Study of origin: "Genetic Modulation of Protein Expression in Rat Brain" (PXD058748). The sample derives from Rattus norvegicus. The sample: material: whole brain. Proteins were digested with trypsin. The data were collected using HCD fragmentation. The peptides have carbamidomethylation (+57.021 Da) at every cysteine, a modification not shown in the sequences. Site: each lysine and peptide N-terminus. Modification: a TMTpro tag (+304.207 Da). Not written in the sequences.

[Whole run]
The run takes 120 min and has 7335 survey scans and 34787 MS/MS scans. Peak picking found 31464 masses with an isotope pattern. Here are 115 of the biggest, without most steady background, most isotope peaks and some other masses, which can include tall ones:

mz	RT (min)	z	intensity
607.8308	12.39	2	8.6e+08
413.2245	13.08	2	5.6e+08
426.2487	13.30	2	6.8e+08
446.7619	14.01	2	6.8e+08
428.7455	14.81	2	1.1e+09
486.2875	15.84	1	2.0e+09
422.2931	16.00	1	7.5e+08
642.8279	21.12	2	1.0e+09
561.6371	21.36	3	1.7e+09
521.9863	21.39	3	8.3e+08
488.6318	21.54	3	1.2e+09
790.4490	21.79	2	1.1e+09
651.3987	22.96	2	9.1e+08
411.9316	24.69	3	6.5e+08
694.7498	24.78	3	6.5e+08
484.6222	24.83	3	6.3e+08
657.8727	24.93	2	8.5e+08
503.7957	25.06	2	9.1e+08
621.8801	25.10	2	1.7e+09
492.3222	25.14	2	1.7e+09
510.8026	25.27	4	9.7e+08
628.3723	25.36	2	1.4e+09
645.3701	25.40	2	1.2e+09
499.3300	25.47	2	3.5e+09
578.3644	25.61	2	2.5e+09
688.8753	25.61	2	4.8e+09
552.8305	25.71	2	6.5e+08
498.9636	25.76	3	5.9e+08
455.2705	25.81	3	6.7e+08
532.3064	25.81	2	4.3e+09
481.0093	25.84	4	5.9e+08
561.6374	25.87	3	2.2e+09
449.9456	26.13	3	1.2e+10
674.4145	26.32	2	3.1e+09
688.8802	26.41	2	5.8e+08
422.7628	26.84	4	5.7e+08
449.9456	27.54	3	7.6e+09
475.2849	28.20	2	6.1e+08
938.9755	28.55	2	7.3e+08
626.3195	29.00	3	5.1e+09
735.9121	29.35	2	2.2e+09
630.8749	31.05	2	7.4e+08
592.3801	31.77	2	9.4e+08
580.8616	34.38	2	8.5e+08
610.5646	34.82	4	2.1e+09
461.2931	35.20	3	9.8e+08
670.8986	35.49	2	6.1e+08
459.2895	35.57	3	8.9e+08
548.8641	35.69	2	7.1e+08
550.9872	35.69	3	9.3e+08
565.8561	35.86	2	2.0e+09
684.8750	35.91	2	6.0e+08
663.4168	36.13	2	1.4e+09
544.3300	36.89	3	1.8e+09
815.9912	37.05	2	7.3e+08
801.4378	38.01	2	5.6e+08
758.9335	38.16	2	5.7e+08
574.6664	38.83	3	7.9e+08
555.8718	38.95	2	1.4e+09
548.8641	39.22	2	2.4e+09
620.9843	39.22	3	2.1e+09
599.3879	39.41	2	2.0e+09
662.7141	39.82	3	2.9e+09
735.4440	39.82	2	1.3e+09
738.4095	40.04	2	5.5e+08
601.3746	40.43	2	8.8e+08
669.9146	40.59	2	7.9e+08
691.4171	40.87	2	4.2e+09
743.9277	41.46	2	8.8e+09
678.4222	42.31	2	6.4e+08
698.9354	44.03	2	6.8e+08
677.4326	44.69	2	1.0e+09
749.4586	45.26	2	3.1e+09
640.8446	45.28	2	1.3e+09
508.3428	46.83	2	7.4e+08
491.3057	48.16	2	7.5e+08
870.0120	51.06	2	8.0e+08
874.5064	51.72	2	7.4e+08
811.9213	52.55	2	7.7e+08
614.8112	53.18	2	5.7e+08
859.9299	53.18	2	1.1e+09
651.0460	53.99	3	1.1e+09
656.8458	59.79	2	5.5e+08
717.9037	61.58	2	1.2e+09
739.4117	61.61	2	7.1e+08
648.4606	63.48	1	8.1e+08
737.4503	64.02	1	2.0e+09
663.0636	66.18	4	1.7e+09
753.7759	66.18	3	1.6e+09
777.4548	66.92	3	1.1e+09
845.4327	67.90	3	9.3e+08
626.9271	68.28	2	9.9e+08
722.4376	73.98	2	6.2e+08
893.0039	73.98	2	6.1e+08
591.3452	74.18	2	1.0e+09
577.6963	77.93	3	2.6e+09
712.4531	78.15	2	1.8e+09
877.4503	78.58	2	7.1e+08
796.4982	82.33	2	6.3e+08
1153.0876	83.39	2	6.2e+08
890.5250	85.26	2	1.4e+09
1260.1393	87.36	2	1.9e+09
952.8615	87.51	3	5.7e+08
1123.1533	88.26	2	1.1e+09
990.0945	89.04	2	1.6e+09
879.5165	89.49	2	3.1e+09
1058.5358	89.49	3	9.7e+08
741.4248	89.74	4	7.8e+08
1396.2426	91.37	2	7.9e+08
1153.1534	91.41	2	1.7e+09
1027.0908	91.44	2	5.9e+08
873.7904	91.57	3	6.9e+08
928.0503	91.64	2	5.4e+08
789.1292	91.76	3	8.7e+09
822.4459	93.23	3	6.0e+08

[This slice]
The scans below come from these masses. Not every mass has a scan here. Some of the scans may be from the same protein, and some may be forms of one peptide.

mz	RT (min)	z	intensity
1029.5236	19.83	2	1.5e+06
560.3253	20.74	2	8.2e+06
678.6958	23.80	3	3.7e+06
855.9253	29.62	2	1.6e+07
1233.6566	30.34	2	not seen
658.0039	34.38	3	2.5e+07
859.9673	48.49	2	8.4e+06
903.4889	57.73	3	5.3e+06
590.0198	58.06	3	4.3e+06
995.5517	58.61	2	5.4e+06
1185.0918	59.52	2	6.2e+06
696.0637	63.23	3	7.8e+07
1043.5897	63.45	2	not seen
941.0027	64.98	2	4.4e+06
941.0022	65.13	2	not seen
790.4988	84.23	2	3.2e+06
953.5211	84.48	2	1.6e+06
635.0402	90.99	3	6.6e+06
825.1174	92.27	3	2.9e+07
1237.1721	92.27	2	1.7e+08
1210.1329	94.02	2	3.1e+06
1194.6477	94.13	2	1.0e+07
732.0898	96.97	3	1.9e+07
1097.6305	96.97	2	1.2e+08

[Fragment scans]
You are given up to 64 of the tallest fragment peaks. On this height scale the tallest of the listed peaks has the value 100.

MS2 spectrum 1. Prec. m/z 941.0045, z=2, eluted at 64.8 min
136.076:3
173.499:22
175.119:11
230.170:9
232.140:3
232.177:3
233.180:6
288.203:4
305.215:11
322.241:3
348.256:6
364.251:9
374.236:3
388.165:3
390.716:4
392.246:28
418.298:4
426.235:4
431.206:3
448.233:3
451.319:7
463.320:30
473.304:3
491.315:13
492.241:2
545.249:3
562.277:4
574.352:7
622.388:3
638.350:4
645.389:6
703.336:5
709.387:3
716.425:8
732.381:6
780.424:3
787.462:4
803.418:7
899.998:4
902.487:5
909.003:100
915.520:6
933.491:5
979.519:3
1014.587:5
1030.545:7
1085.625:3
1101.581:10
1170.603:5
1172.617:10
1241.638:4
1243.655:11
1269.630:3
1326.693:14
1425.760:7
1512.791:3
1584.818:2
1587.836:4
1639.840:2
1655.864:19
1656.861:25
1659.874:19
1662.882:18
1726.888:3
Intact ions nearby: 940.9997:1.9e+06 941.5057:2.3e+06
Candidate sequences: {"SVM(+15.99)AAAQVAGLNCLR": "high, 99%"}
Protein: Heat shock 70 kDa protein 4L (Hspa4l, F7F2F3)
Matched peaks:
909.003 → prec-CH4SO++
463.320 → a2
392.246 → b1
1326.693 → y13-CH4SO
491.315 → b2
305.215 → intact tag
175.119 → y1
1243.655 → y12
1172.617 → y11
1101.581 → y10
364.251 → a1
716.425 → b5-CH4SO
803.418 → y7
574.352 → b3-CH4SO
1030.545 → y9
1425.760 → y14-CH4SO
732.381 → y6
915.520 → b7-CH4SO
645.389 → b4-CH4SO
1014.587 → b8-CH4SO
902.487 → y8
787.462 → b6-CH4SO
638.350 → b3
562.277 → y4
288.203 → y2
780.424 → b5
979.519 → b7
709.387 → b4
448.233 → y3
545.249 → y4-NH3
431.206 → y3-NH3
473.304 → b2-H2O
388.165 → internal-LNC
1085.625 → b9-CH4SO

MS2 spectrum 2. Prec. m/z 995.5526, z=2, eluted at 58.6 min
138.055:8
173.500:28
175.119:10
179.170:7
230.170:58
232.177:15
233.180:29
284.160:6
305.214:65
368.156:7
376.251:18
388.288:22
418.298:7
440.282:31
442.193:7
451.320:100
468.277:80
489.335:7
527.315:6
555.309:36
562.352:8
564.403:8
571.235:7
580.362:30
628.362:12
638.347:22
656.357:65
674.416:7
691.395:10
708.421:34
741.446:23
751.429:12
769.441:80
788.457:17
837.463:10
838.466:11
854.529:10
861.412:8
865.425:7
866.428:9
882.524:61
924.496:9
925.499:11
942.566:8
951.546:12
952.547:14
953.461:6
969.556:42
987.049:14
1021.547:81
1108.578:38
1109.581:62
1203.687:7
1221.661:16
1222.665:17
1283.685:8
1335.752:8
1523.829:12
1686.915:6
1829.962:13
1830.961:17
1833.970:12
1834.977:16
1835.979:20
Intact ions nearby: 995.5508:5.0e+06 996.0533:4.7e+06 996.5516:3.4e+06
Candidate sequences: {"YSTLLSPSEQEK": "high, 99%"}
Protein: Arf-GAP with coiled-coil, ANK repeat and PH domain-containing protein 2 (Acap2, Q5FVC7)
Matched peaks:
451.320 → y1
1021.547 → y6
468.277 → b1
769.441 → b4
305.214 → intact tag
656.357 → b3
882.524 → b5
969.556 → b6
1108.578 → y7
555.309 → b2
708.421 → y3
440.282 → a1
580.362 → y2
741.446 → a4
638.347 → b3-H2O
1222.665 → y8 iso1
1221.661 → y8
952.547 → b6-H2O iso1
951.546 → b6-H2O
751.429 → b4-H2O
628.362 → a3
838.466 → y4 iso1
691.395 → y3-NH3
837.463 → y4
854.529 → a5
924.496 → y5
562.352 → y2-H2O
571.235 → internal-PSEQE
442.193 → internal-PSEQ
527.315 → a2

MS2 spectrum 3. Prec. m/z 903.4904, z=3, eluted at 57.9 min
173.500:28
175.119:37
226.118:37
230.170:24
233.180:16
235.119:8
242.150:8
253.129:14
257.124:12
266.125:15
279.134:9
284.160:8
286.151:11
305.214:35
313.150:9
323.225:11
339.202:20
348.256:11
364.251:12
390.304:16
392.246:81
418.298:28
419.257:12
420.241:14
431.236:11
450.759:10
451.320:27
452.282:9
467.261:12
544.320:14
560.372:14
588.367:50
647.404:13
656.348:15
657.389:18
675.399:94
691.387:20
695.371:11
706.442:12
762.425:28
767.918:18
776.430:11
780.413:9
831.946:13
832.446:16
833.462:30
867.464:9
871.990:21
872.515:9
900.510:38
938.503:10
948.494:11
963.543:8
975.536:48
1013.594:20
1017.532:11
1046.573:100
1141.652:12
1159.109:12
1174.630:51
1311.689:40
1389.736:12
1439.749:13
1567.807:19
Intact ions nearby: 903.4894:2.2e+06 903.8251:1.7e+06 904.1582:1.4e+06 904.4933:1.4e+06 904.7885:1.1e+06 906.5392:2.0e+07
Candidate sequences: {"SPVSPQLQQQHQAAAAAFLQQR": "high, 99%"}
Protein: Cytoplasmic polyadenylation element binding protein 2 (Cpeb2, A0ABK0LST5)
Matched peaks:
1046.573 → y10
675.399 → b4
392.246 → b1
1174.630 → y11
588.367 → b3
975.536 → y9
1311.689 → y12
900.510 → b6
226.118 → internal-PQ
175.119 → y1
305.214 → intact tag
833.462 → y7
762.425 → y6
1013.594 → b7
339.202 → internal-PQL
691.387 → y5
1567.807 → y14
767.918 → b11++
657.389 → b4-H2O
832.446 → b12++ iso1
656.348 → y12++
266.125 → internal-QH
560.372 → a3
544.320 → y4
831.946 → b12++
1439.749 → y13
647.404 → a4
467.261 → internal-PQLQ
257.124 → internal-QQ
1141.652 → b8
1159.109 → y21++
364.251 → a1
1017.532 → y18++
431.236 → y3
286.151 → y2-NH3
938.503 → b15++
872.515 → a6
867.464 → b13++
313.150 → internal-SPQ
242.150 → internal-QL
284.160 → internal-PVS

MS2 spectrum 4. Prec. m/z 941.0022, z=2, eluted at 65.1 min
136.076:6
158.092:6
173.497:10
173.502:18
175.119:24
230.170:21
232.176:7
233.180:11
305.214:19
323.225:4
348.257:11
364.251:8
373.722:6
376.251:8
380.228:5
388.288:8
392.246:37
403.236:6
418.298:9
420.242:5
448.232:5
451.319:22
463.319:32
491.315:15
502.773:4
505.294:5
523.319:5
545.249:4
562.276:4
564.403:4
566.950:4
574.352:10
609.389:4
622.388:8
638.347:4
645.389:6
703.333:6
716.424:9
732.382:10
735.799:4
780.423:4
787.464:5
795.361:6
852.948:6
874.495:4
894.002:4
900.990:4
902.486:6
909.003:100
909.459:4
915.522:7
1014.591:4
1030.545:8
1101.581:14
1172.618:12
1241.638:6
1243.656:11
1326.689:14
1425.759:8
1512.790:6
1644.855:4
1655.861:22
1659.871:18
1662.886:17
The same precursor as scan 1 and at about the same time. Shared peaks include scan 1's y3, y4, y6, y8, y9, y10, y11 and y12.
Candidate sequences: {"SVM(+15.99)AAAQVAGLNCLR": "high, 99%"}
Protein: Heat shock 70 kDa protein 4L (Hspa4l, F7F2F3)
Matched peaks:
909.003 → prec-CH4SO++
392.246 → b1
463.319 → a2
175.119 → y1
305.214 → intact tag
491.315 → b2
1101.581 → y10
1326.689 → y13-CH4SO
1172.618 → y11
1243.656 → y12
732.382 → y6
574.352 → b3-CH4SO
716.424 → b5-CH4SO
1425.759 → y14-CH4SO
1030.545 → y9
364.251 → a1
915.522 → b7-CH4SO
645.389 → b4-CH4SO
158.092 → y1-NH3
902.486 → y8
448.232 → y3
787.464 → b6-CH4SO
780.423 → b5
638.347 → b3
562.276 → y4
1014.591 → b8-CH4SO
545.249 → y4-NH3

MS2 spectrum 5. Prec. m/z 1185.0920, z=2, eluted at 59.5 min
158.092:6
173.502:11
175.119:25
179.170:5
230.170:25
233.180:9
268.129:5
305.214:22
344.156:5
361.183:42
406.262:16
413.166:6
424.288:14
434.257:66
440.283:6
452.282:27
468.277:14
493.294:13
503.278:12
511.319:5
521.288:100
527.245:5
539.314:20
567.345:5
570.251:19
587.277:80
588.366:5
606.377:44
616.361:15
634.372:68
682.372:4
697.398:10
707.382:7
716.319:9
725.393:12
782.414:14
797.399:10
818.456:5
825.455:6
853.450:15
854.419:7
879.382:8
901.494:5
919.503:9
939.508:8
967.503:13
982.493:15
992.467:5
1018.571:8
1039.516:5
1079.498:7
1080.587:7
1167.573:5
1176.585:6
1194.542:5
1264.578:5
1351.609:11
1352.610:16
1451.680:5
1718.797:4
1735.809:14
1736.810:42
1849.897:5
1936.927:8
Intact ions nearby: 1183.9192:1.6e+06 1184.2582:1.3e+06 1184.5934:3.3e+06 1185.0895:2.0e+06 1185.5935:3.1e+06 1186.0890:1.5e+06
Candidate sequences: {"ESLPSTVSANSLYEPEGER": "high, 99%"}
Protein: Arf-GAP with coiled-coil, ANK repeat and PH domain-containing protein 2 (Acap2, Q5FVC7)
Matched peaks:
521.288 → b2
587.277 → y5
634.372 → b3
434.257 → b1
606.377 → a3
361.183 → y3
175.119 → y1
305.214 → intact tag
570.251 → y5-NH3
1352.610 → y12 iso1
406.262 → a1
616.361 → b3-H2O
1735.809 → y16
493.294 → a2
503.278 → b2-H2O
1351.609 → y12
716.319 → y6
919.503 → b6
879.382 → y7
1018.571 → b7
1079.498 → y9
158.092 → y1-NH3
1176.585 → prec-NH3++
413.166 → internal-EPEG
344.156 → y3-NH3
1264.578 → y11
901.494 → b6-H2O
992.467 → y8
818.456 → b5
1718.797 → y16-NH3

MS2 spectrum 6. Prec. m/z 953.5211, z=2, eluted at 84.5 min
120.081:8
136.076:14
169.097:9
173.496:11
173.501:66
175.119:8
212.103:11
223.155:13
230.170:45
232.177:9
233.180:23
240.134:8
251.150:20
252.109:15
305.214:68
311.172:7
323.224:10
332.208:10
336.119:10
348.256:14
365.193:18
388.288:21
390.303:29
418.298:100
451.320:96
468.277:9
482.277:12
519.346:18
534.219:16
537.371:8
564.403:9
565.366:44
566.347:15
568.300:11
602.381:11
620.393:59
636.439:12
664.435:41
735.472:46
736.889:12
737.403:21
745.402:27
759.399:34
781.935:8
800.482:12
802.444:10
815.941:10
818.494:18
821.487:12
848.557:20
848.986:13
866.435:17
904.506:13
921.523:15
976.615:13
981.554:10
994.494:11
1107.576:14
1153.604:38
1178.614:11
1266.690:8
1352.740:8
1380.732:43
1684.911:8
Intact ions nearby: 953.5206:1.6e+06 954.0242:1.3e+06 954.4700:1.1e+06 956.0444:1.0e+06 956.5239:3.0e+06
Candidate sequences: {"LFVALQGCM(+15.99)DK": "fairly high, 85%"}
Protein: Very long-chain specific acyl-CoA dehydrogenase, mitochondrial (Acadvl, P45953)
Matched peaks:
418.298 → b1
451.320 → y1
305.214 → intact tag
735.472 → b4
565.366 → b2
664.435 → b3
390.303 → a1
848.557 → b5
866.435 → y5-CH4SO
566.347 → y2
921.523 → prec-CH4SO++
1107.576 → y7-CH4SO
976.615 → b6
636.439 → a3
1178.614 → y8-CH4SO
994.494 → y6-CH4SO
537.371 → a2
120.081 → F immonium

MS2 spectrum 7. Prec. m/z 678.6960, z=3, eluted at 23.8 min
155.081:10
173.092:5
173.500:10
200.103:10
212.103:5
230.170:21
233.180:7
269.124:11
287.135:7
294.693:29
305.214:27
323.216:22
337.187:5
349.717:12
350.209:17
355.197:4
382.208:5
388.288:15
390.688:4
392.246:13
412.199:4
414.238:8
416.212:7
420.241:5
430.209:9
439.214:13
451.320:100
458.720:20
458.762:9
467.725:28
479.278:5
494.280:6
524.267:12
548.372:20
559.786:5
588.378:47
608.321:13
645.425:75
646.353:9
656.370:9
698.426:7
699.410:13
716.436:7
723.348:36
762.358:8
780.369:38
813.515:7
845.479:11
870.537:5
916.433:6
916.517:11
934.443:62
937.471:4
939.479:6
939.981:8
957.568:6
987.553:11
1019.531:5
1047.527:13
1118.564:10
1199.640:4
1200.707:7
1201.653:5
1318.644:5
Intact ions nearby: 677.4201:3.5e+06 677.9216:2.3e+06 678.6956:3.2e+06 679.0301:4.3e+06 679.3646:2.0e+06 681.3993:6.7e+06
Candidate sequences: {"SSEDGPGLAAEQHK": "high, 99%"}
Protein: tRNA N(3)-cytidine methyltransferase (Mettl2, A6HJX3)
Matched peaks:
451.320 → y1
934.443 → b7
588.378 → y2
780.369 → b5
723.348 → b4
294.693 → y2++
305.214 → intact tag
350.209 → y3-NH3++
1047.527 → b8
392.246 → b1
608.321 → b3
699.410 → y3-NH3
987.553 → y6
916.517 → y5
845.479 → y4
155.081 → internal-GP
1118.564 → b9
656.370 → y10++
458.762 → y5++
762.358 → b5-H2O
414.238 → y4-H2O++
698.426 → y3-H2O
716.436 → y3
916.433 → b7-H2O
494.280 → y6++
212.103 → internal-GPG
1318.644 → b11
479.278 → b2
1019.531 → a8

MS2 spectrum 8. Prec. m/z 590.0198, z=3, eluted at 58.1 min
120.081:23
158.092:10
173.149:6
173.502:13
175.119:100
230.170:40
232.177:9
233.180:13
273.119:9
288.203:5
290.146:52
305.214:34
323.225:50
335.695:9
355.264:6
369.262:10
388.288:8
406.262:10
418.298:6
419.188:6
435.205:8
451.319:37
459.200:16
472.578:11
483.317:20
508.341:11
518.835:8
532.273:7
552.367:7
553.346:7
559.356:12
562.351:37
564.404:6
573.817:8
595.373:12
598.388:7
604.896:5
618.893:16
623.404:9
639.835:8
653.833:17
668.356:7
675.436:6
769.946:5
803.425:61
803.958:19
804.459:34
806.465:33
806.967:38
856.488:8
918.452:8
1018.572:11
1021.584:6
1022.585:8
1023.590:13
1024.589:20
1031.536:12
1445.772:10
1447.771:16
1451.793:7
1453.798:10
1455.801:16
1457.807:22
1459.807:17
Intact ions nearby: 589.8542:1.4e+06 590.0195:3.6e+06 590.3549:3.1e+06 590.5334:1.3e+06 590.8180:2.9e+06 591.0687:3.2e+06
Candidate sequences: {"KLDASILEDR": "high, 99%"}
Protein: Double PHD fingers 2 (Dpf2, A0ABK0LDI8)
Matched peaks:
175.119 → y1
803.425 → y7
290.146 → y2
562.351 → b5++
305.214 → intact tag
483.317 → b3++
618.893 → b6++
1031.536 → y9
158.092 → y1-NH3
369.262 → b1++
273.119 → y2-NH3
918.452 → y8
518.835 → b4++
553.346 → b5-H2O++
532.273 → y4
675.436 → b7++
419.188 → y3

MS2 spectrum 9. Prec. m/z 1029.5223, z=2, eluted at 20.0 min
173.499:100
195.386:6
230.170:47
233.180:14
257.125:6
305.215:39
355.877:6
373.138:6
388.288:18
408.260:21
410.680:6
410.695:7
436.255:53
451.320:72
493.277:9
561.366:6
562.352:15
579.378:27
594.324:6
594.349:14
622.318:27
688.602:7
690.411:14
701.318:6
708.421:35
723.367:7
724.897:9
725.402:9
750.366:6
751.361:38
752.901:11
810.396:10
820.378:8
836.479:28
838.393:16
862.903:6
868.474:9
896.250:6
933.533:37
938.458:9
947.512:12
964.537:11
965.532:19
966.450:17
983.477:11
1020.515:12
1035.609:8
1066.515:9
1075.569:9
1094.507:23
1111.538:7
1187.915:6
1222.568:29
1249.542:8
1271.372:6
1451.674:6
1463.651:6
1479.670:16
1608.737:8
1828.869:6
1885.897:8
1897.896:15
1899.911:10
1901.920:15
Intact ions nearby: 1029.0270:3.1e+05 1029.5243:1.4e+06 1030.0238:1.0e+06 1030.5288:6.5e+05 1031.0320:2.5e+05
Candidate sequences: {"MGEESQQQQEQK": "high, 99%"}
Protein: Regulating synaptic membrane exocytosis protein 2 (Rims2, Q9JIS1)
Matched peaks:
451.320 → y1
436.255 → b1
305.215 → intact tag
751.361 → b4
708.421 → y3
1222.568 → b8
836.479 → y4
579.378 → y2
622.318 → b3
1094.507 → b7
408.260 → a1
966.450 → b6
838.393 → b5
1479.670 → b10
562.352 → y2-NH3
690.411 → y3-H2O
947.512 → y5-NH3
1020.515 → prec-H2O++
964.537 → y5
810.396 → a5
938.458 → a6
1075.569 → y6-NH3
493.277 → b2
1066.515 → a7
820.378 → b5-H2O
723.367 → a4
1451.674 → a10
257.125 → internal-QQ
561.366 → y2-H2O
594.324 → a3

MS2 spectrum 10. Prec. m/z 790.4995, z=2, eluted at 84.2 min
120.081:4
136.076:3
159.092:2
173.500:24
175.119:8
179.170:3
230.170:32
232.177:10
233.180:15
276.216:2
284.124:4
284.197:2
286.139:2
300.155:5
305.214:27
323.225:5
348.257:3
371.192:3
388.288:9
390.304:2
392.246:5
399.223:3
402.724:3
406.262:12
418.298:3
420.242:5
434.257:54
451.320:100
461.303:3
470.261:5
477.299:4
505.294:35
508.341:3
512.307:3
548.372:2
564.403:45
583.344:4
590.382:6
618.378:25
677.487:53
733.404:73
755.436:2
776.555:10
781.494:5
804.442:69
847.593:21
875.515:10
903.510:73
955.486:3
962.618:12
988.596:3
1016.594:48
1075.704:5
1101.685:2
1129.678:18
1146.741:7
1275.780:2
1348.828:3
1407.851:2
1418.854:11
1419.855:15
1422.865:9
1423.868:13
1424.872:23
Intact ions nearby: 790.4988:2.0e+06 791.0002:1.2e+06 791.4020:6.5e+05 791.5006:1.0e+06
Candidate sequences: {"EALDAVLIK": "high, 99%"}
Protein: Phosphorylase b kinase regulatory subunit alpha, skeletal muscle isoform (Phka1, Q64649)
Matched peaks:
451.320 → y1
903.510 → b6
733.404 → b4
804.442 → b5
434.257 → b1
677.487 → y3
1016.594 → b7
564.403 → y2
505.294 → b2
305.214 → intact tag
618.378 → b3
847.593 → y5
1129.678 → b8
406.262 → a1
962.618 → y6
776.555 → y4
875.515 → a6
1146.741 → y8
590.382 → a3
781.494 → prec-H2O++
1075.704 → y7
300.155 → internal-ALD
477.299 → a2
371.192 → internal-ALDA
399.223 → internal-LDAV
988.596 → a7
284.197 → internal-AVL
286.139 → internal-DAV
1101.685 → a8

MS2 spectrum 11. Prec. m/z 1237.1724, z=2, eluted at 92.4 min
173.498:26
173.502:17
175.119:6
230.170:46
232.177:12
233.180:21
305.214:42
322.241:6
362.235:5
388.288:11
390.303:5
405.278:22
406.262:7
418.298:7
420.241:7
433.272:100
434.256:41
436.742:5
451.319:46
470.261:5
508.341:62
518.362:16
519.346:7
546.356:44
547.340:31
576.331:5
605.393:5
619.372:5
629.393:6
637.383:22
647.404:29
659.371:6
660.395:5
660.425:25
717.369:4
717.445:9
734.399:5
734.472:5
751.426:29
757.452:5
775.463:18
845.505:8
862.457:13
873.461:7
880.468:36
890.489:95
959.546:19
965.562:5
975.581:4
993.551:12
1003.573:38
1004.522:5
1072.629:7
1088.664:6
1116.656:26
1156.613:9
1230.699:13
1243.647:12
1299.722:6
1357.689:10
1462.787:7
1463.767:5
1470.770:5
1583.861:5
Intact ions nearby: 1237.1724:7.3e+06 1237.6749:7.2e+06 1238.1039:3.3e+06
Candidate sequences: {"QLTQDLLNSYIENEGK": "high, 99%"}
Protein: Heat shock 70 kDa protein 4L (Hspa4l, F7F2F3)
Matched peaks:
433.272 → b1
890.489 → b5
508.341 → y2
451.319 → y1
546.356 → b2
305.214 → intact tag
1003.573 → b6
880.468 → y5
751.426 → y4
647.404 → b3
1116.656 → b7
405.278 → a1
637.383 → y3
775.463 → b4
518.362 → a2
1230.699 → b8
862.457 → y5-H2O
1243.647 → y8
993.551 → y6
1357.689 → y9
1156.613 → y7
873.461 → b5-NH3
1462.787 → b10-H2O
629.393 → b3-H2O
1299.722 → b9-H2O
1088.664 → a7
734.399 → y4-NH3
619.372 → y3-H2O
1463.767 → b10-NH3
757.452 → b4-H2O
1470.770 → y10
470.261 → internal-QDLL
1583.861 → y11
975.581 → a6

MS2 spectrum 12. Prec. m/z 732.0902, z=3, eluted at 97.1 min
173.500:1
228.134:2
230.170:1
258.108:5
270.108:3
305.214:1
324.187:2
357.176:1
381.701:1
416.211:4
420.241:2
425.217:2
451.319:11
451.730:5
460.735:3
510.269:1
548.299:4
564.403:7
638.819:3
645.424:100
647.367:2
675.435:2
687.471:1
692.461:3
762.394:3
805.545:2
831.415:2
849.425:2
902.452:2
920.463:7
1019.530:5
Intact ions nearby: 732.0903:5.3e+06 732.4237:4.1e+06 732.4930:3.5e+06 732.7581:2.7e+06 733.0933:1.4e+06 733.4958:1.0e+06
Candidate sequences: {"DQVDSAVQELLQLK": "high, 99%"}
Protein: Bifunctional glutamate/proline--tRNA ligase (Eprs1, A0A8I6GJ92)
Matched peaks:
451.319 → y1
920.463 → b6
564.403 → y2
1019.530 → b7
548.299 → b2
762.394 → b4
692.461 → y3
831.415 → b5-H2O
647.367 → b3
675.435 → y3-NH3
849.425 → b5
805.545 → y4
902.452 → b6-H2O
420.241 → b1
305.214 → intact tag
357.176 → internal-VQE

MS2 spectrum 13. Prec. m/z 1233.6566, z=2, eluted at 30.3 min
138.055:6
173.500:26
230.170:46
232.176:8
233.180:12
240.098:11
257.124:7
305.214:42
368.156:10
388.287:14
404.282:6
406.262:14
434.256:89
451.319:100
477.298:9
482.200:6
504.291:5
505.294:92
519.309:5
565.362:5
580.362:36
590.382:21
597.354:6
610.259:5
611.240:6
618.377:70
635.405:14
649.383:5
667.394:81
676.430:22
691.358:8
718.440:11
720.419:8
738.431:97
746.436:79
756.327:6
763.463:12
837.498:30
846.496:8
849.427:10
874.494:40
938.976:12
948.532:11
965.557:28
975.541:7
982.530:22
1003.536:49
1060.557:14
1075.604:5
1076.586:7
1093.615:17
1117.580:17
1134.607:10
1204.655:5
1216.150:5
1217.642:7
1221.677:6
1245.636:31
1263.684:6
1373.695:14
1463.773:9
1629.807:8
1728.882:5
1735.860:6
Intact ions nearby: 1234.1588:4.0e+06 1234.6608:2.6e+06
Candidate sequences: {"EALQQEGGQQQQVASEK": "high, 99%"}
Protein: Golgin subfamily A member 4 (Golga4, Q5U4E6)
Matched peaks:
451.319 → y1
738.431 → y4
505.294 → b2
434.256 → b1
667.394 → y3
746.436 → b4
618.377 → b3
1003.536 → b6
305.214 → intact tag
874.494 → b5
580.362 → y2
1245.636 → b9
837.498 → y5
965.557 → y6
590.382 → a3
1117.580 → b8
1093.615 → y7
1373.695 → b10
406.262 → a1
1060.557 → b7
948.532 → y6-NH3
718.440 → a4
1463.773 → y11
477.298 → a2
720.419 → y4-H2O
1629.807 → b12
846.496 → a5
975.541 → a6
1076.586 → y7-NH3
257.124 → internal-QQ
1217.642 → a9
1221.677 → y8
1728.882 → b13
649.383 → y3-H2O
1075.604 → y7-H2O
1204.655 → y8-NH3

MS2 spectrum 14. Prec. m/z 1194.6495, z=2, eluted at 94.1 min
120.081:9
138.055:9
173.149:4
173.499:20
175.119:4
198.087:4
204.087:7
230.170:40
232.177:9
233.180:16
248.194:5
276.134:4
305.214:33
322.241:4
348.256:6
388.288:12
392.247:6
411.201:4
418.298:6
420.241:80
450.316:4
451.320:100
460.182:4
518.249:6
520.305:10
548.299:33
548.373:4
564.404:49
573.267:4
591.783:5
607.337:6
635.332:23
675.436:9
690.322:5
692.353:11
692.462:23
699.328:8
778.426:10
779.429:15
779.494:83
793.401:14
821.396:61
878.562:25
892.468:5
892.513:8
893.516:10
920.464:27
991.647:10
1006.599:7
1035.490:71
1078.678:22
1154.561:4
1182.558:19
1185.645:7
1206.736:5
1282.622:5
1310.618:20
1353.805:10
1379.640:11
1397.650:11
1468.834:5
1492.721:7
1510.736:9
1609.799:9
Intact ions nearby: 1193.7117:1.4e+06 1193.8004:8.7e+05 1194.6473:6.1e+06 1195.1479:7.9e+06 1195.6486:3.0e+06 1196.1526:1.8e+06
Candidate sequences: {"DQSGEVDFQSLVSQLK": "high, 99%"}
Protein: Phosphorylase b kinase regulatory subunit alpha, skeletal muscle isoform (Phka1, Q64649)
Matched peaks:
451.320 → y1
779.494 → y4
420.241 → b1
1035.490 → b7
821.396 → b5
564.404 → y2
548.299 → b2
305.214 → intact tag
920.464 → b6
878.562 → y5
635.332 → b3
692.462 → y3
1078.678 → y7
1310.618 → b9
1182.558 → b8
793.401 → a5
692.353 → b4
1397.650 → b10
1379.640 → b10-H2O
1353.805 → y9
520.305 → a2
991.647 → y6
1609.799 → b12
675.436 → y3-NH3
1510.736 → b11
120.081 → F immonium
1492.721 → b11-H2O
1185.645 → prec-H2O++
607.337 → a3
392.247 → a1
1468.834 → y10
892.468 → a6
1206.736 → y8
1282.622 → a9
276.134 → internal-FQ
1154.561 → a8

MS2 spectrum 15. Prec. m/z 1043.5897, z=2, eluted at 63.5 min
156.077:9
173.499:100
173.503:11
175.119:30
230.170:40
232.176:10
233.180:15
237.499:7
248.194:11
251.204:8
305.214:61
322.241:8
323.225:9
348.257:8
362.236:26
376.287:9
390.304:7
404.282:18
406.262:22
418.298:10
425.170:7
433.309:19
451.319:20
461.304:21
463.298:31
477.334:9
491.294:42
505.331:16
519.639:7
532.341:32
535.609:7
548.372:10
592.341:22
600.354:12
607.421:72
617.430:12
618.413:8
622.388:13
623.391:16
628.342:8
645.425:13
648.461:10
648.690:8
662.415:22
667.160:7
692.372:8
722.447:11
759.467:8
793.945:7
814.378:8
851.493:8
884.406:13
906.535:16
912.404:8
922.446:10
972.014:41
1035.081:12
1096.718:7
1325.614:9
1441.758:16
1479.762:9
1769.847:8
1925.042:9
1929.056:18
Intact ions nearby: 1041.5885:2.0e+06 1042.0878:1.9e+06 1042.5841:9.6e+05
Candidate sequences: {"GVAINFVTEEDKR": "high, 99%"}
Protein: Eukaryotic initiation factor 4A-II (Eif4a2, Q5RKI1)
Matched peaks:
607.421 → y2
305.214 → intact tag
532.341 → b3
175.119 → y1
362.236 → b1
461.304 → b2
433.309 → a2
1441.758 → y9
906.535 → b6
645.425 → b4
617.430 → a4
1035.081 → prec-NH3++
722.447 → y3
1479.762 → b11
851.493 → y4
759.467 → b5

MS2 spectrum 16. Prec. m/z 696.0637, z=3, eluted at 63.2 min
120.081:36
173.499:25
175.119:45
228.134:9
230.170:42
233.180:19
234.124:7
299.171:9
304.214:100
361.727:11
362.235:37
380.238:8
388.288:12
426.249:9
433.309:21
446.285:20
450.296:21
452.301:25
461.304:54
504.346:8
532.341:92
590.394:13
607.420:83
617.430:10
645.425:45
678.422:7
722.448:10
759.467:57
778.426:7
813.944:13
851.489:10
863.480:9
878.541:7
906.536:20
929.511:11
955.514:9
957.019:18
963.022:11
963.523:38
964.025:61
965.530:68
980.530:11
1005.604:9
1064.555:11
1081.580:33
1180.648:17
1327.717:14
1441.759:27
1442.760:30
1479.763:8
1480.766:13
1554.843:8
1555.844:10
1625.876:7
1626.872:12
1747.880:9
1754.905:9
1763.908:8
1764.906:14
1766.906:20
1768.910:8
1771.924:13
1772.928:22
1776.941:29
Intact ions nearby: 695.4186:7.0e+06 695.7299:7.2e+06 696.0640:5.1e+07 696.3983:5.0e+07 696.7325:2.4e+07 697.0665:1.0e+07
Same neutral mass as scan 15, in a different charge state and at about the same time. The peaks in common include that scan's b5, b6, b11, y1, y2, y3, y4 and y9.
Candidate sequences: {"GVAINFVTEEDKR": "high, 99%"}
Protein: Eukaryotic initiation factor 4A-II (Eif4a2, Q5RKI1)
Matched peaks:
304.214 → y2++
532.341 → b3
607.420 → y2
759.467 → b5
461.304 → b2
175.119 → y1
645.425 → b4
362.235 → b1
120.081 → F immonium
1081.580 → y6
1442.760 → y9 iso1
1441.759 → y9
433.309 → a2
906.536 → b6
1180.648 → y7
1327.717 → y8
590.394 → y2-NH3
1480.766 → b11 iso1
1626.872 → y11 iso1
980.530 → y5
361.727 → y3++
1064.555 → y6-NH3
722.448 → y3
1555.844 → y10 iso1
851.489 → y4
617.430 → a4
228.134 → internal-IN
426.249 → y4++
1005.604 → b7
299.171 → internal-AIN
1554.843 → y10
1479.763 → b11
504.346 → a3
1625.876 → y11
878.541 → a6

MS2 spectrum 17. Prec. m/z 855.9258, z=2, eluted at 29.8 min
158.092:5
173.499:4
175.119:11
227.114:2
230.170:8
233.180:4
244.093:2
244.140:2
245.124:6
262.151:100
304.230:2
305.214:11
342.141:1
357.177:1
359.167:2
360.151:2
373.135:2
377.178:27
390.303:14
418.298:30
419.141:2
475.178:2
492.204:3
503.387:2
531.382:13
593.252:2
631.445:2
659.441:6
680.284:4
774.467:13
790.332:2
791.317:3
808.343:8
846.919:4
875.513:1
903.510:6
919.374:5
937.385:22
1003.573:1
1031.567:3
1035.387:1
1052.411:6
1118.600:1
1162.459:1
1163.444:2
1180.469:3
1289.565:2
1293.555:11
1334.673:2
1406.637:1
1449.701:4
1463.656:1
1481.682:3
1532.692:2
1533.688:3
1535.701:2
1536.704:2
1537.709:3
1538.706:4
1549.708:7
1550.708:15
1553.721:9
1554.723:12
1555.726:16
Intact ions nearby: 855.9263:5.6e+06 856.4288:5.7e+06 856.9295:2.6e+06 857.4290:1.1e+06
Candidate sequences: {"LLQDEQSTDDSR": "high, 99%"}
Protein: Coiled coil domain containing 88A (Ccdc88a, A0ABK0LW68)
Matched peaks:
262.151 → y2
418.298 → b1
377.178 → y3
937.385 → y8
390.303 → a1
531.382 → b2
774.467 → b4
1293.555 → y11
305.214 → intact tag
175.119 → y1
808.343 → y7
659.441 → b3
245.124 → y2-NH3
1052.411 → y9
903.510 → b5
919.374 → y8-H2O
158.092 → y1-NH3
1449.701 → b10
680.284 → y6
846.919 → prec-H2O++
1031.567 → b6
1180.469 → y10
492.204 → y4
791.317 → y7-NH3
475.178 → y4-NH3
244.140 → y2-H2O
593.252 → y5
360.151 → y3-NH3
373.135 → internal-QDE
503.387 → a2
244.093 → internal-QD
359.167 → y3-H2O
790.332 → y7-H2O
1334.673 → b9
631.445 → a3
1163.444 → y10-NH3
419.141 → internal-STDD
1118.600 → b7
357.177 → internal-LQD
1003.573 → a6
1035.387 → y9-NH3
1162.459 → y10-H2O
875.513 → a5

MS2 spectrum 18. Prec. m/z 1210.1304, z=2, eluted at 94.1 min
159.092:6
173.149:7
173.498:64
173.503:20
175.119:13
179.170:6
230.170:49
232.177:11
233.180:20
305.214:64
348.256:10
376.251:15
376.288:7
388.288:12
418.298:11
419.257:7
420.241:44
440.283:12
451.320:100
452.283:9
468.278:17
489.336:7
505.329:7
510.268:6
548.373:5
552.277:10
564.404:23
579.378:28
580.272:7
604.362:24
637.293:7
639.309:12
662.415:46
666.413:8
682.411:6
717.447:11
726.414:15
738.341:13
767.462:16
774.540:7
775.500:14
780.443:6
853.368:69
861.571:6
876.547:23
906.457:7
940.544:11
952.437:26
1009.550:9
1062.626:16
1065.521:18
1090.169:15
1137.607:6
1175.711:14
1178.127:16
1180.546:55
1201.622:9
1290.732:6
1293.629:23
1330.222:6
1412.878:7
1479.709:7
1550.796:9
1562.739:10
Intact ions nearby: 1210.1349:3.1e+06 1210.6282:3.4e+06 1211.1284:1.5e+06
Candidate sequences: {"DCGTDVLDLWTLM(+15.99)QK": "high, 99%"}
Protein: Isoamyl acetate-hydrolyzing esterase 1 homolog (Iah1, Q711G3)
Matched peaks:
451.320 → y1
853.368 → b5
305.214 → intact tag
1180.546 → b8
662.415 → y3-CH4SO
420.241 → b1
579.378 → y2
952.437 → b6
876.547 → y5-CH4SO
1293.629 → b9
1065.521 → b7
1062.626 → y6-CH4SO
1178.127 → prec-CH4SO++
726.414 → y3
1175.711 → y7-CH4SO
775.500 → y4-CH4SO
738.341 → b4
940.544 → y5
1562.739 → b11-H2O
552.277 → a2
1201.622 → prec-NH3++
637.293 → b3
580.272 → b2
1479.709 → b10
159.092 → W immonium
1290.732 → y8-CH4SO

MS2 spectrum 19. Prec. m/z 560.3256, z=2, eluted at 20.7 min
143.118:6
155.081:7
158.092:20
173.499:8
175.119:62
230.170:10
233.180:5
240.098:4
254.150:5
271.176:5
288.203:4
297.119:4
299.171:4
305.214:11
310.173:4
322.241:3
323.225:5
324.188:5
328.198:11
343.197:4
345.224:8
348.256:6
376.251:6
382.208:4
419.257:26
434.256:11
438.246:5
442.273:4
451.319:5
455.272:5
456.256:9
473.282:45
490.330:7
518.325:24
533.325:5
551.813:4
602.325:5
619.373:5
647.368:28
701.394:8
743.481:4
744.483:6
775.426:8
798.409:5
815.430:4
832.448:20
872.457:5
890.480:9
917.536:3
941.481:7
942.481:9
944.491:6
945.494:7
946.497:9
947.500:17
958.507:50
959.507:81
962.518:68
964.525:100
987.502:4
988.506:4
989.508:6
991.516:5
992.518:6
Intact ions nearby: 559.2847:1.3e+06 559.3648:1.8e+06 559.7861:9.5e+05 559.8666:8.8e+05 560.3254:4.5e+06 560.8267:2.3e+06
Candidate sequences: {"NVEQGLR": "high, 99%"}
Protein: Regulating synaptic membrane exocytosis protein 2 (Rims2, Q9JIS1)
Matched peaks:
175.119 → y1
473.282 → y4
647.368 → b3
419.257 → b1
518.325 → b2
832.448 → b5
158.092 → y1-NH3
328.198 → y3-NH3
305.214 → intact tag
456.256 → y4-NH3
775.426 → b4
701.394 → y6
345.224 → y3
490.330 → a2
602.325 → y5
455.272 → y4-H2O
619.373 → a3
271.176 → y2-NH3
288.203 → y2
299.171 → internal-QGL
551.813 → prec-NH3++

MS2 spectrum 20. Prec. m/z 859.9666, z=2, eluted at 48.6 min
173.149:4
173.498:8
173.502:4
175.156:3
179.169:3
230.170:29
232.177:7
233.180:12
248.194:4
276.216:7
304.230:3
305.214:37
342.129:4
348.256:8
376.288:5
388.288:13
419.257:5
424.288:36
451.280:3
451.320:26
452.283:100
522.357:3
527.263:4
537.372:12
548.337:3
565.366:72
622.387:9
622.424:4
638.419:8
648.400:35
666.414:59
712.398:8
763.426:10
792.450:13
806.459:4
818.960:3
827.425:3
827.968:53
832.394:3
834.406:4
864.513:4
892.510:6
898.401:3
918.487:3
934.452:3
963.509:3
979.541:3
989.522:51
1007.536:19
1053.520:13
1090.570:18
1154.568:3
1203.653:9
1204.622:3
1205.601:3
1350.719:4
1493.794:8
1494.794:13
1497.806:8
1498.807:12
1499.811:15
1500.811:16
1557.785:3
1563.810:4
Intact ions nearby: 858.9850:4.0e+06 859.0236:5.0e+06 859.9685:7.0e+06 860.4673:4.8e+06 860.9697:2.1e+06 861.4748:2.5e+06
Candidate sequences: {"FITPEDM(+15.99)NK": "high, 99%"}
Protein: Heat shock 70 kDa protein 4L (Hspa4l, F7F2F3)
Matched peaks:
452.283 → b1
565.366 → b2
666.414 → b3
827.968 → prec-CH4SO++
989.522 → b6-H2O
305.214 → intact tag
424.288 → a1
648.400 → b3-H2O
451.320 → y1
1007.536 → b6
1090.570 → y7-CH4SO
1053.520 → y6
537.372 → a2
763.426 → y4-CH4SO
1203.653 → y8-CH4SO
638.419 → a3
712.398 → y3
892.510 → b5
342.129 → internal-PED
527.263 → y6++
864.513 → a5
979.541 → a6
1154.568 → b7
1204.622 → b8-CH4SO
548.337 → y2-NH3
827.425 → y4

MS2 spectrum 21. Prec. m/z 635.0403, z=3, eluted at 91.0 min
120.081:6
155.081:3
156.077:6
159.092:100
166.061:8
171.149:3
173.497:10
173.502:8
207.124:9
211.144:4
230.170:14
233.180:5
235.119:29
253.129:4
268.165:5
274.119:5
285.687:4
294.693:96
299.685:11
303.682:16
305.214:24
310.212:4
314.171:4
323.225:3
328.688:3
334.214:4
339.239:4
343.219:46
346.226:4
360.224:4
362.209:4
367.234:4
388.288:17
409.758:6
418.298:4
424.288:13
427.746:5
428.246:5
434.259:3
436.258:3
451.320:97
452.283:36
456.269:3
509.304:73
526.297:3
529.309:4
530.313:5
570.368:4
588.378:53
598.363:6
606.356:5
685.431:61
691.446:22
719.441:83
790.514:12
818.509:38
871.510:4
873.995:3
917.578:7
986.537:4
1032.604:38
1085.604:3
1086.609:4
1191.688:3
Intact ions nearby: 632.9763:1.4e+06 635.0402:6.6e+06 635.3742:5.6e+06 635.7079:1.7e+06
Candidate sequences: {"FGPLVVDWPHK": "high, 99%"}
Protein: Cytoplasmic polyadenylation element binding protein 2 (Cpeb2, A0ABK0LST5)
Matched peaks:
159.092 → W immonium
451.320 → y1
294.693 → y2++
719.441 → b4
509.304 → b2
685.431 → y3
588.378 → y2
343.219 → y3++
818.509 → b5
1032.604 → b7
452.283 → b1
235.119 → internal-PH
305.214 → intact tag
691.446 → a4
424.288 → a1
790.514 → a5
207.124 → internal-PH-CO
917.578 → b6
120.081 → F immonium
268.165 → internal-GPL
606.356 → b3
428.246 → y4-NH3++ iso1
427.746 → y4-NH3++
314.171 → internal-VVD
211.144 → internal-PL
986.537 → y5
1086.609 → y6 iso1
570.368 → y2-H2O
310.212 → internal-PLV
367.234 → internal-GPLV
871.510 → y4
1085.604 → y6
436.258 → y4++
155.081 → internal-GP

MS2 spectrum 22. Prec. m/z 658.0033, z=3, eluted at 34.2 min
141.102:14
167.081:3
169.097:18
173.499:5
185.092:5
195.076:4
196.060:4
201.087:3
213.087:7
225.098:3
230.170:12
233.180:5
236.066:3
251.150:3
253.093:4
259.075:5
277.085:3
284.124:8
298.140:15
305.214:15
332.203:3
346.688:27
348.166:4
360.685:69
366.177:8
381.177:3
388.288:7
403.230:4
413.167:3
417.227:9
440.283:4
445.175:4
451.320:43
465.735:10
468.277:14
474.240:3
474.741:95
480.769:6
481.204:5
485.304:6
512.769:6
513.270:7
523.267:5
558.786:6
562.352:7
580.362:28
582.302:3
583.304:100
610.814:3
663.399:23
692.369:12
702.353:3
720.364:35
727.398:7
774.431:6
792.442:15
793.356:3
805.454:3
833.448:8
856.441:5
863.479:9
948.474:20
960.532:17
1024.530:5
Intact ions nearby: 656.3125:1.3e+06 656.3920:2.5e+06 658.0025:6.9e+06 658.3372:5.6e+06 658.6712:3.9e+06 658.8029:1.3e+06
Candidate sequences: {"YDHLDPAEM(+15.99)EK": "high, 99%"}
Protein: Heat shock 70 kDa protein 4L (Hspa4l, F7F2F3)
Matched peaks:
583.304 → b2
474.741 → b5++
360.685 → b3++
451.320 → y1
720.364 → b3
580.362 → y2
663.399 → y3-CH4SO
948.474 → b5
169.097 → internal-PA
960.532 → y6-CH4SO
792.442 → y4-CH4SO
298.140 → internal-PAE
305.214 → intact tag
141.102 → internal-PA-CO
468.277 → b1
692.369 → a3
465.735 → b5-H2O++
417.227 → b4++
863.479 → y5-CH4SO
366.177 → internal-DHL
284.124 → internal-DPA
833.448 → b4
727.398 → y3
213.087 → internal-DP
562.352 → y2-H2O
513.270 → y6++ iso1
512.769 → y6++
480.769 → y6-CH4SO++
558.786 → b7++
259.075 → internal-EM(+15.99)-H2O
185.092 → internal-DP-CO
856.441 → y4
523.267 → b6++
481.204 → internal-DHLD
1024.530 → y6
440.283 → a1
253.093 → internal-DH
445.175 → internal-PAEM(+15.99)
413.167 → internal-DPAE
805.454 → a4
702.353 → b3-H2O
225.098 → internal-DH-CO
251.150 → internal-HL
201.087 → internal-AE
277.085 → internal-EM(+15.99)

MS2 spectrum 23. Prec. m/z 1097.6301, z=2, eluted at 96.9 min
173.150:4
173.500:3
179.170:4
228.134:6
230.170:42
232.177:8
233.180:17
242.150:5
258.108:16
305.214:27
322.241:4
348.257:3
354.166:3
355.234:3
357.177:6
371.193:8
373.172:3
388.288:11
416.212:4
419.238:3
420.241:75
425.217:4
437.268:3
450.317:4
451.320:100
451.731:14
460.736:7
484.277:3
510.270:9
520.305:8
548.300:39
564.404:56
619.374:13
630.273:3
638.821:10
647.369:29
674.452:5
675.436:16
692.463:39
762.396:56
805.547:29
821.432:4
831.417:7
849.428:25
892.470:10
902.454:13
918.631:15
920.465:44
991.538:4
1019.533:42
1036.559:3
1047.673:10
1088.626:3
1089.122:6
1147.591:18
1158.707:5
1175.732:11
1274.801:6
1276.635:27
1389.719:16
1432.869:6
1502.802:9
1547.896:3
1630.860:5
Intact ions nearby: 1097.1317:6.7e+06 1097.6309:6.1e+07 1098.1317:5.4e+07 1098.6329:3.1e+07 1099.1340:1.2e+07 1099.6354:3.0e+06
Same neutral mass as scan 12, at another charge and at about the same time. The peaks in common include that scan's b4, b5, b6, b7, y1, y2, y3 and y4.
Candidate sequences: {"DQVDSAVQELLQLK": "high, 99%"}
Protein: Bifunctional glutamate/proline--tRNA ligase (Eprs1, A0A8I6GJ92)
Matched peaks:
451.320 → y1
420.241 → b1
762.396 → b4
564.404 → y2
920.465 → b6
1019.533 → b7
548.300 → b2
692.463 → y3
805.547 → y4
647.369 → b3
305.214 → intact tag
1276.635 → b9
849.428 → b5
1147.591 → b8
1389.719 → b10
258.108 → internal-QE
675.436 → y3-NH3
918.631 → y5
619.374 → a3
902.454 → b6-H2O
1175.732 → y7
1047.673 → y6
892.470 → a6
1502.802 → b11
520.305 → a2
371.193 → internal-QEL
831.417 → b5-H2O
228.134 → internal-QV
1432.869 → y10
357.177 → internal-VQE
1274.801 → y8
1089.122 → prec-NH3++
1158.707 → y7-NH3
674.452 → y3-H2O
1630.860 → b12
242.150 → internal-LQ
991.538 → a7
821.432 → a5
355.234 → internal-LLQ
484.277 → internal-QELL
1088.626 → prec-H2O++
1547.896 → y11
373.172 → internal-VDSA

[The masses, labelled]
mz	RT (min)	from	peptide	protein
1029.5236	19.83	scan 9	MGEESQQQQEQK	Rims2
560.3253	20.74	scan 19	NVEQGLR	Rims2
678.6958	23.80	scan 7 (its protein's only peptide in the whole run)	SSEDGPGLAAEQHK	Mettl2 (rests on one peptide)
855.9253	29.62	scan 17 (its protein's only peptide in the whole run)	LLQDEQSTDDSR	Ccdc88a (rests on one peptide)
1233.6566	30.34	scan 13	EALQQEGGQQQQVASEK	Golga4
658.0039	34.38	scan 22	YDHLDPAEM(+15.99)EK	Hspa4l
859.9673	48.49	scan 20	FITPEDM(+15.99)NK	Hspa4l
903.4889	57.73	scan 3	SPVSPQLQQQHQAAAAAFLQQR	Cpeb2
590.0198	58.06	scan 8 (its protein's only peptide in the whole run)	KLDASILEDR	Dpf2 (rests on one peptide)
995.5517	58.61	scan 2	YSTLLSPSEQEK	Acap2
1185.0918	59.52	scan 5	ESLPSTVSANSLYEPEGER	Acap2
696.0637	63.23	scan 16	GVAINFVTEEDKR	Eif4a2
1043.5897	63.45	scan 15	GVAINFVTEEDKR	Eif4a2
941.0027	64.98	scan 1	SVM(+15.99)AAAQVAGLNCLR	Hspa4l
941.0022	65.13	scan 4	SVM(+15.99)AAAQVAGLNCLR	Hspa4l
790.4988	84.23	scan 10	EALDAVLIK	Phka1
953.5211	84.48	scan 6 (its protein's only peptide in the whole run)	LFVALQGCM(+15.99)DK	Acadvl (rests on one peptide)
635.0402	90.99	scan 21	FGPLVVDWPHK	Cpeb2
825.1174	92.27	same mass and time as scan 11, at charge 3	QLTQDLLNSYIENEGK	Hspa4l
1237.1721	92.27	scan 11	QLTQDLLNSYIENEGK	Hspa4l
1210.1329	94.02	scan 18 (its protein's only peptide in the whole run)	DCGTDVLDLWTLM(+15.99)QK	Iah1 (rests on one peptide)
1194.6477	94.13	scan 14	DQSGEVDFQSLVSQLK	Phka1
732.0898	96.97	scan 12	DQVDSAVQELLQLK	Eprs1
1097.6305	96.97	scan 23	DQVDSAVQELLQLK	Eprs1

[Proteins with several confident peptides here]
- Scans 1, 4, 11, 20 and 22: 4 peptides of Heat shock 70 kDa protein 4L (Hspa4l, F7F2F3). These scans cover residues 334-348, 770-785, 821-829 and 905-915 of its 1017 residues.
- Scans 2 and 5: 2 peptides of Arf-GAP with coiled-coil, ANK repeat and PH domain-containing protein 2 (Acap2, Q5FVC7). These scans cover residues 516-527 and 566-584 of its 770 residues.
- Scans 3 and 21: 2 peptides of Cytoplasmic polyadenylation element binding protein 2 (Cpeb2, A0ABK0LST5). These scans cover residues 514-535 and 802-812 of its 1036 residues.
- Scans 9 and 19: 2 peptides of Regulating synaptic membrane exocytosis protein 2 (Rims2, Q9JIS1). These scans cover residues 75-86 and 977-983 of its 1555 residues.
- Scans 10 and 14: 2 peptides of Phosphorylase b kinase regulatory subunit alpha, skeletal muscle isoform (Phka1, Q64649). These scans cover residues 354-362 and 758-773 of its 1242 residues.